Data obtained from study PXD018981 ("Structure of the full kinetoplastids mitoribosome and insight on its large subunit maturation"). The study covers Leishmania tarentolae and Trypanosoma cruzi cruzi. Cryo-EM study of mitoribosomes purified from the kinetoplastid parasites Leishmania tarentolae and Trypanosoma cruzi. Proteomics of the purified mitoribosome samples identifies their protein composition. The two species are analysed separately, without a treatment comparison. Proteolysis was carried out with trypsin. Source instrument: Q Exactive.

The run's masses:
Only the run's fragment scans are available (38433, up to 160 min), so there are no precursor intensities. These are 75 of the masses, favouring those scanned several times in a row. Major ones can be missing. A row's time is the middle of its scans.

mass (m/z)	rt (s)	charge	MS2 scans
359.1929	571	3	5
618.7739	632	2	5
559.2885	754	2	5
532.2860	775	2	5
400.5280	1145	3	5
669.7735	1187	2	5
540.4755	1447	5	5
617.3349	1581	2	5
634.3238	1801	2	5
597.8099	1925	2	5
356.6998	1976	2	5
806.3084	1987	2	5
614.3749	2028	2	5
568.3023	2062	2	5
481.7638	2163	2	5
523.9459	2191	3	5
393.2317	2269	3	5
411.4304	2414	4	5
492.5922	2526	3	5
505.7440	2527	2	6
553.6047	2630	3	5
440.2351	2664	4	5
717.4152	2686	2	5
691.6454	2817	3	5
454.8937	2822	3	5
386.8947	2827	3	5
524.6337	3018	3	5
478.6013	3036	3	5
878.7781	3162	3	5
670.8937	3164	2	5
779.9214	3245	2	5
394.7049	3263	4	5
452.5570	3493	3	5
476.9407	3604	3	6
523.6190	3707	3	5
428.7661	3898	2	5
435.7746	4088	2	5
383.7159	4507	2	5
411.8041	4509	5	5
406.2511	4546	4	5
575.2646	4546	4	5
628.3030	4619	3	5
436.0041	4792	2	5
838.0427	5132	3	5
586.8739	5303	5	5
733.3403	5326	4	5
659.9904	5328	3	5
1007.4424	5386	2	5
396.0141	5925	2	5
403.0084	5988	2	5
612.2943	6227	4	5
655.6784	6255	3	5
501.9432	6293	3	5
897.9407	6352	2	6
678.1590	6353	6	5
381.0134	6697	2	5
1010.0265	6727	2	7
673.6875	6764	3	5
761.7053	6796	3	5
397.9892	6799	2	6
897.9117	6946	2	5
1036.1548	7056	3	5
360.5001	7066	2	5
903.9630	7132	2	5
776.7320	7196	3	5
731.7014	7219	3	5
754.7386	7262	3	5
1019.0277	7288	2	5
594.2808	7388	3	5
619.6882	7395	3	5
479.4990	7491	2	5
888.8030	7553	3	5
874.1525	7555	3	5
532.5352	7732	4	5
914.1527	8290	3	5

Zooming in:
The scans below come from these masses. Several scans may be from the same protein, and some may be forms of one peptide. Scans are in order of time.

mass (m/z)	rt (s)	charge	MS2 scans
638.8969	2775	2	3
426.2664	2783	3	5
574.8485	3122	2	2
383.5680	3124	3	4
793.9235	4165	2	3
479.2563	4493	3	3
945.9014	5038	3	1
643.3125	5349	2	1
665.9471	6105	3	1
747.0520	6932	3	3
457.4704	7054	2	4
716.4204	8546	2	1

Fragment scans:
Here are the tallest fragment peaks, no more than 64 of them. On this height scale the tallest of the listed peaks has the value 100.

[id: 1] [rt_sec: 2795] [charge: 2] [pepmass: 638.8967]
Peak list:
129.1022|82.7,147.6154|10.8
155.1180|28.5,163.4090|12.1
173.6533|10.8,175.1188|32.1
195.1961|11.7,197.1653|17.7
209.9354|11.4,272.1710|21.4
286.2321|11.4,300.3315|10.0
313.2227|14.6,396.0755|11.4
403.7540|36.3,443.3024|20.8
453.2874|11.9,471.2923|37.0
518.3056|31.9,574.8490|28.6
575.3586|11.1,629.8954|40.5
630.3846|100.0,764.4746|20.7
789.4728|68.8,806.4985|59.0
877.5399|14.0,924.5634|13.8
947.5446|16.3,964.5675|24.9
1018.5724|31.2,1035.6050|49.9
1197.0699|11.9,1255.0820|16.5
Top hit: KIASAPPARIPR - secure, 99%
Ion assignments: 175.1188 is y1; 272.1710 is y2; 806.4985 is y7; 403.7540 is y7^2; 877.5399 is y8; 964.5675 is y9; 1035.6050 is y10; 518.3056 is y10^2; 574.8490 is y11^2; 313.2227 is b3; 471.2923 is b5; 789.4728 is y7-NH3; 947.5446 is y9-NH3; 1018.5724 is y10-NH3; 629.8954 is prec-H2O^2; 630.3846 is prec-NH3^2

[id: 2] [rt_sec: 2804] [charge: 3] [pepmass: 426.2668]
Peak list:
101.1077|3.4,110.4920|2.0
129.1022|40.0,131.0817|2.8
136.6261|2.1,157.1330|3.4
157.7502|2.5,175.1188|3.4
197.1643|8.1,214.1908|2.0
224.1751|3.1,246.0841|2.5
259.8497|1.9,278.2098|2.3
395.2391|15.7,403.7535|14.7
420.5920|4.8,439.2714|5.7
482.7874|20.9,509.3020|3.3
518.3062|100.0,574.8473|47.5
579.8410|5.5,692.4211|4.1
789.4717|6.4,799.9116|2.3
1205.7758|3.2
The same neutral mass as scan 1, in a different charge state and at about the same time. The peaks in common include that scan's y1, y7^2, y10^2 and y11^2.
Top hit: KIASAPPARIPR - secure, 99%
Ion assignments: 175.1188 is y1; 403.7535 is y7^2; 439.2714 is y8^2; 482.7874 is y9^2; 518.3062 is y10^2; 574.8473 is y11^2; 692.4211 is y6-NH3; 789.4717 is y7-NH3; 395.2391 is y7-NH3^2; 509.3020 is y10-H2O^2; 224.1751 is b2-H2O; 101.1077 is a1; 214.1908 is a2; 420.5920 is prec-NH3^3

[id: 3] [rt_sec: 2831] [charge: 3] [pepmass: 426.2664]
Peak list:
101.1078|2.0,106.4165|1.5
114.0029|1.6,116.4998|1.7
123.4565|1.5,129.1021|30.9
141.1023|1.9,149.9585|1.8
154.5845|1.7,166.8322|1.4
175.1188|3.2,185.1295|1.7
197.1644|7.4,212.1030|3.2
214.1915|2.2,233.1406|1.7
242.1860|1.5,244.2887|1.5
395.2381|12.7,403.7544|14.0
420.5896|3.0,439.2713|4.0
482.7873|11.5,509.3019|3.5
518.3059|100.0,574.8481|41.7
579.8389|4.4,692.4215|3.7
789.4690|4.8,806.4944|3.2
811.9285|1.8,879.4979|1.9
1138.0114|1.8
Same precursor as scan 2 and at about the same time. Recurring here: that scan's y1, y7^2, y8^2, y9^2, y10^2 and y11^2.
Top hit: KIASAPPARIPR - secure, 99%
Ion assignments: 175.1188 is y1; 806.4944 is y7; 403.7544 is y7^2; 439.2713 is y8^2; 482.7873 is y9^2; 518.3059 is y10^2; 574.8481 is y11^2; 242.1860 is b2; 692.4215 is y6-NH3; 789.4690 is y7-NH3; 395.2381 is y7-NH3^2; 509.3019 is y10-H2O^2; 101.1078 is a1; 214.1915 is a2; 420.5896 is prec-NH3^3; 185.1295 is int. IA

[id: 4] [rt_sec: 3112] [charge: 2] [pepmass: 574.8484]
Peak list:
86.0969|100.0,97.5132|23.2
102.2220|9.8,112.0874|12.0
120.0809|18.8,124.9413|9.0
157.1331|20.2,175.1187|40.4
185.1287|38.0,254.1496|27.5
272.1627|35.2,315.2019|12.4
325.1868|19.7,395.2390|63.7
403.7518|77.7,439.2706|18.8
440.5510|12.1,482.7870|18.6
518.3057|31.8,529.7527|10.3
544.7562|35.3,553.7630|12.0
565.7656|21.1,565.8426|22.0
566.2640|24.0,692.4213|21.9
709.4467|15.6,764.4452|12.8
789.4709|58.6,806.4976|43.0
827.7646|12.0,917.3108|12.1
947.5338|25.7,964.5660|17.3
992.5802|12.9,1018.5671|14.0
Relative to scan 3, the neutral mass is about 128.10 Da lighter. Shared peaks include scan 3's y1, y7, y7^2, y9^2 and y10^2.
Top hit: IASAPPARIPR - secure, 99%
Ion assignments: 175.1187 is y1; 709.4467 is y6; 806.4976 is y7; 403.7518 is y7^2; 964.5660 is y9; 482.7870 is y9^2; 518.3057 is y10^2; 185.1287 is b2; 272.1627 is b3; 764.4452 is b8; 439.2706 is b9^2; 692.4213 is y6-NH3; 789.4709 is y7-NH3; 395.2390 is y7-NH3^2; 947.5338 is y9-NH3; 254.1496 is b3-H2O; 325.1868 is b4-H2O; 157.1331 is a2; 565.8426 is prec-H2O^2; 86.0969 is L/I immonium; 112.0874 is R-NH3 immonium

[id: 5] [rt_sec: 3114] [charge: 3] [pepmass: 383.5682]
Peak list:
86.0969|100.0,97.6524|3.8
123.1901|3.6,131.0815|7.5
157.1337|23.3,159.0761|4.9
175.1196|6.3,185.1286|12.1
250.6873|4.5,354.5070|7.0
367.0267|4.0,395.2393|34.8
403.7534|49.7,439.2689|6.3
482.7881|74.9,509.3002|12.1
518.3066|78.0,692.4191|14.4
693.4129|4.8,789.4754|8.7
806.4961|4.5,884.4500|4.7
Same neutral mass as scan 4, in a different charge state and at about the same time. Recurring here: that scan's b2, b9^2, y1, y7, y7^2, y9^2 and y10^2.
Top hit: IASAPPARIPR - secure, 99%
Ion assignments: 175.1196 is y1; 806.4961 is y7; 403.7534 is y7^2; 482.7881 is y9^2; 518.3066 is y10^2; 185.1286 is b2; 439.2689 is b9^2; 692.4191 is y6-NH3; 789.4754 is y7-NH3; 395.2393 is y7-NH3^2; 509.3002 is y10-H2O^2; 157.1337 is a2; 131.0815 is int. AS-CO; 159.0761 is int. AS; 86.0969 is L/I immonium

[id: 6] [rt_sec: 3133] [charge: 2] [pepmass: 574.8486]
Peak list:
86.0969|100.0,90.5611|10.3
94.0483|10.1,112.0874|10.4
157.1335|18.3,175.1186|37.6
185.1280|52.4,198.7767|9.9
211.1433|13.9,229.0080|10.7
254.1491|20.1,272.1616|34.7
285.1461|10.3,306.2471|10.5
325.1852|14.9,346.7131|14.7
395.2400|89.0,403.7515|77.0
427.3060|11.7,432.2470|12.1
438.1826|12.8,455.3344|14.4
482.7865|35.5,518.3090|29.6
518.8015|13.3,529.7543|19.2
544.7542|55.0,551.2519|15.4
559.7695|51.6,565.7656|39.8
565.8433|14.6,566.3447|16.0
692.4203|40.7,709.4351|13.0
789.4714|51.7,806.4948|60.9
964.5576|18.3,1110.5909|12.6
The same neutral mass as scan 5, in a different charge state and at about the same time. Shared peaks include scan 5's b2, y1, y7, y7^2, y9^2 and y10^2.
Top hit: IASAPPARIPR - secure, 99%
Ion assignments: 175.1186 is y1; 709.4351 is y6; 806.4948 is y7; 403.7515 is y7^2; 964.5576 is y9; 482.7865 is y9^2; 518.3090 is y10^2; 185.1280 is b2; 272.1616 is b3; 692.4203 is y6-NH3; 346.7131 is y6-NH3^2; 789.4714 is y7-NH3; 395.2400 is y7-NH3^2; 254.1491 is b3-H2O; 325.1852 is b4-H2O; 157.1335 is a2; 565.8433 is prec-H2O^2; 566.3447 is prec-NH3^2; 211.1433 is int. IP; 86.0969 is L/I immonium; 112.0874 is R-NH3 immonium

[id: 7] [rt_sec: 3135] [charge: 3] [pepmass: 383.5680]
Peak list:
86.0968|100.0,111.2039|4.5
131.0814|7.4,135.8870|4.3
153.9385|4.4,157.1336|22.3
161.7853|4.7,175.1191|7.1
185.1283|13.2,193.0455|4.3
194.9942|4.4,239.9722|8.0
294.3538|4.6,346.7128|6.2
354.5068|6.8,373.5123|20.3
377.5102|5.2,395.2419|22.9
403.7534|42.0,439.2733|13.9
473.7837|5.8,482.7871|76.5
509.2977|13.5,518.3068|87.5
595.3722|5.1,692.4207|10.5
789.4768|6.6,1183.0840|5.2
Same neutral mass as scan 4, at another charge and at about the same time. Shared peaks include scan 4's b2, y1, y7^2, y9^2 and y10^2.
Top hit: IASAPPARIPR - secure, 99%
Ion assignments: 175.1191 is y1; 403.7534 is y7^2; 482.7871 is y9^2; 518.3068 is y10^2; 185.1283 is b2; 595.3722 is y5-NH3; 692.4207 is y6-NH3; 346.7128 is y6-NH3^2; 789.4768 is y7-NH3; 395.2419 is y7-NH3^2; 473.7837 is y9-H2O^2; 509.2977 is y10-H2O^2; 157.1336 is a2; 86.0968 is L/I immonium

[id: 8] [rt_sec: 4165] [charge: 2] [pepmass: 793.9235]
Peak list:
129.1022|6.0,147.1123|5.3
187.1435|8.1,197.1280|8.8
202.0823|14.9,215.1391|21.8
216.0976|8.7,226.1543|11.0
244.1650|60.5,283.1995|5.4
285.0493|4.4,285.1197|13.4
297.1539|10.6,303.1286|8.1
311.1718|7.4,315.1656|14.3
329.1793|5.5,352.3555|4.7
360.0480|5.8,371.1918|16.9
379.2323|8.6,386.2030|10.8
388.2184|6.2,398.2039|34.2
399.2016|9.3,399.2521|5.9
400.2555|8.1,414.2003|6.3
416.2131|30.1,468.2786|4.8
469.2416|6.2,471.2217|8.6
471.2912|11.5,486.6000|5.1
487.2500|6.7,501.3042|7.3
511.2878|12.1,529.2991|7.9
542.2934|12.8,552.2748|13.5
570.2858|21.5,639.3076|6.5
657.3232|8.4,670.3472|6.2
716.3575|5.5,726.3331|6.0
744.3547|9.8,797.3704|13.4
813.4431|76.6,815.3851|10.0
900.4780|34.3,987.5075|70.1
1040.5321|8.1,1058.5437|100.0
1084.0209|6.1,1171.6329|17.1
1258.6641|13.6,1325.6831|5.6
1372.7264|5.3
Top hit: GITGSIPSNLQSTSPK - probable, 90%
Ion assignments: 147.1123 is y1; 244.1650 is y2; 1058.5437 is y10; 1171.6329 is y11; 1258.6641 is y12; 329.1793 is b4; 416.2131 is b5; 529.2991 is b6; 129.1022 is y1-H2O; 226.1543 is y2-H2O; 1040.5321 is y10-H2O; 311.1718 is b4-H2O; 398.2039 is b5-H2O; 511.2878 is b6-H2O; 1325.6831 is b14-H2O; 388.2184 is a5; 501.3042 is a6; 297.1539 is int. SNL-H2O; 315.1656 is int. SNL

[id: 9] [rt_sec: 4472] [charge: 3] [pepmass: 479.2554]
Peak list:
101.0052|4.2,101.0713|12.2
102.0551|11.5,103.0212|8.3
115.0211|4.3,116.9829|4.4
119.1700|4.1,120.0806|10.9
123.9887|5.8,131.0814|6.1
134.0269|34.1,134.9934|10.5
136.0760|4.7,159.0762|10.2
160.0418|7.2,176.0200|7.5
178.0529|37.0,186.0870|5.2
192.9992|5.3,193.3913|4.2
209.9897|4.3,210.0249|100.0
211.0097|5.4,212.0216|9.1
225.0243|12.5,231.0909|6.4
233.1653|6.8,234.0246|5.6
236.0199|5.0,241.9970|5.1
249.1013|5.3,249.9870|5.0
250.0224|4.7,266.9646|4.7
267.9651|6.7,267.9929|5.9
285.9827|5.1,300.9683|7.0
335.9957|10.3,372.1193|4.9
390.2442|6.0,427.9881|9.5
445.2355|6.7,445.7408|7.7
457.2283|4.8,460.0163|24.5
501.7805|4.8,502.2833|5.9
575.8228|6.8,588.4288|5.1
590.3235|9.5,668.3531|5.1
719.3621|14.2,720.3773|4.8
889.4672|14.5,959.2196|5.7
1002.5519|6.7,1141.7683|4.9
Top hit: TGQFLGLEAESRK - secure, 99%
Ion assignments: 390.2442 is y3; 590.3235 is y5; 719.3621 is y6; 889.4672 is y8; 445.2355 is y8^2; 1002.5519 is y9; 501.7805 is y9^2; 159.0762 is b2; 131.0814 is a2; 101.0713 is Q immonium; 102.0551 is E immonium; 120.0806 is F immonium; 502.2833 is y9^2 isotope

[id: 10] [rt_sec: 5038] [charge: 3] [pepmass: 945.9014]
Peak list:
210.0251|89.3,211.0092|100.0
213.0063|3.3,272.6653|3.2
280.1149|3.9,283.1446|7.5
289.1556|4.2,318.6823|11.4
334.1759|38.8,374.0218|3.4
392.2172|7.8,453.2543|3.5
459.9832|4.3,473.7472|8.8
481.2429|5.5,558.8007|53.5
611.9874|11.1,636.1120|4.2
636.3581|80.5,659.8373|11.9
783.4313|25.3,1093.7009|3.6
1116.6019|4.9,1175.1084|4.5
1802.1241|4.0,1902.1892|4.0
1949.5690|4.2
Top hit: no peptide assigned

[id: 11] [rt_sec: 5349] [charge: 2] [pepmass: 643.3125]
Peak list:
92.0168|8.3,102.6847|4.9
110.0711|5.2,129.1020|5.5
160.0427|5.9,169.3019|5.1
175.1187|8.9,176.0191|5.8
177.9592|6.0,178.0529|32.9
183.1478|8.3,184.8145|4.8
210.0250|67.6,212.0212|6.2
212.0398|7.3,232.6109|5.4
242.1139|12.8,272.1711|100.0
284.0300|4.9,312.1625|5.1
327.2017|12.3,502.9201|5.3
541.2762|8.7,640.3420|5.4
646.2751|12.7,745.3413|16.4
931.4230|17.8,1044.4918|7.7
Top hit: SGPLWVGSDDPR - secure, 99%
Ion assignments: 175.1187 is y1; 272.1711 is y2; 646.2751 is y6; 745.3413 is y7; 931.4230 is y8; 1044.4918 is y9; 242.1139 is b3; 541.2762 is b5; 640.3420 is b6

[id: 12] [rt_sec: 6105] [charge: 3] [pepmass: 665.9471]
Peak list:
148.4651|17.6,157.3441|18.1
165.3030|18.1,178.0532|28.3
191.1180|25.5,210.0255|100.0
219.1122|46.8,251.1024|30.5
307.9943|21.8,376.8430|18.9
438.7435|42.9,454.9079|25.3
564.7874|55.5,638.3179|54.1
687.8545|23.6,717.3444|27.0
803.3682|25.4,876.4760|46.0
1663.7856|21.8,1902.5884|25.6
Top hit: not identified

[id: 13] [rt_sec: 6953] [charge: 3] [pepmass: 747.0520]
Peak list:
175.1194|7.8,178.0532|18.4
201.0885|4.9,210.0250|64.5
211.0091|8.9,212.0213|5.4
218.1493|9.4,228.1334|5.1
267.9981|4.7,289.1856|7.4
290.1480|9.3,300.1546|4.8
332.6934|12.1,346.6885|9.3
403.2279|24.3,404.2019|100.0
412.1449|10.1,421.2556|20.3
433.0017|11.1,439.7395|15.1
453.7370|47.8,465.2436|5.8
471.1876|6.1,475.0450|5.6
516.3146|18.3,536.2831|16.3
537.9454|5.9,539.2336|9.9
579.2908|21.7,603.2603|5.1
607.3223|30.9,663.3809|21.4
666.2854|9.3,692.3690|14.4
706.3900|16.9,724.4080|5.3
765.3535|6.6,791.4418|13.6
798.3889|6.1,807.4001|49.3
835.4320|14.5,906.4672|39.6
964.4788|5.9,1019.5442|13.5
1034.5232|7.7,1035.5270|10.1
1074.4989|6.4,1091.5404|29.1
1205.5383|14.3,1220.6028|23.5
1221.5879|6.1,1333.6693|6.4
Top hit: not identified

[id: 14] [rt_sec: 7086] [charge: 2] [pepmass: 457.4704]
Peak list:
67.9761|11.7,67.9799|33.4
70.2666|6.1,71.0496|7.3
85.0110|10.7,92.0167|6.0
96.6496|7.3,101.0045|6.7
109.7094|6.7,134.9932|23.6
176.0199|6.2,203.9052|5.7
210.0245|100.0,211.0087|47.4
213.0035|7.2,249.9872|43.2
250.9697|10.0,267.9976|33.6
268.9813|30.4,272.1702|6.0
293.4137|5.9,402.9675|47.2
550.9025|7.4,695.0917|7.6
Top hit: unknown

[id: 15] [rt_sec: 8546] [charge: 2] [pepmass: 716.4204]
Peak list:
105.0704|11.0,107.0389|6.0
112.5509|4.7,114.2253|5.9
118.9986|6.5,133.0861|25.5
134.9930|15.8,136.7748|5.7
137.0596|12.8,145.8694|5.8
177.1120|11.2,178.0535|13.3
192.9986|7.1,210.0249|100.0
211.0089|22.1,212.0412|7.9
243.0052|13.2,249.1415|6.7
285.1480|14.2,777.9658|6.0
Top hit: unassigned

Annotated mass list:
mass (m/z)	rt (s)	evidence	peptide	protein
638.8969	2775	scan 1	KIASAPPARIPR	Treble clef zinc finger domain-containing protein (A0A2V2XL05)
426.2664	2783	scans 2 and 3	KIASAPPARIPR	Treble clef zinc finger domain-containing protein (A0A2V2XL05)
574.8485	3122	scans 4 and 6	IASAPPARIPR	Treble clef zinc finger domain-containing protein (A0A2V2XL05)
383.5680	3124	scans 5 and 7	IASAPPARIPR	Treble clef zinc finger domain-containing protein (A0A2V2XL05)
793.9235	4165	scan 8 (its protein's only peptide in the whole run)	GITGSIPSNLQSTSPK	Mucin-associated surface protein (MASP) (A0A7J6Y770) (rests on one peptide)
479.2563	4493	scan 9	TGQFLGLEAESRK	Treble clef zinc finger domain-containing protein (A0A2V2XL05)
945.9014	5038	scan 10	not assigned	-
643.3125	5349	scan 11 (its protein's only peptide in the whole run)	SGPLWVGSDDPR	Translation initiation factor IF-2, chloroplastic (A0A640KHR1) (rests on one peptide)
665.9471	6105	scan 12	not assigned	-
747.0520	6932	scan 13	not assigned	-
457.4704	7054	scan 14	not assigned	-
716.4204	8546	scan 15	not assigned	-

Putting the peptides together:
- Scans 1, 2, 3, 4, 5, 6, 7 and 9: 3 peptides of Treble clef zinc finger domain-containing protein (C3747_2g119, A0A2V2XL05, Trypanosoma cruzi). These scans cover residues 230-253 of its 259 residues.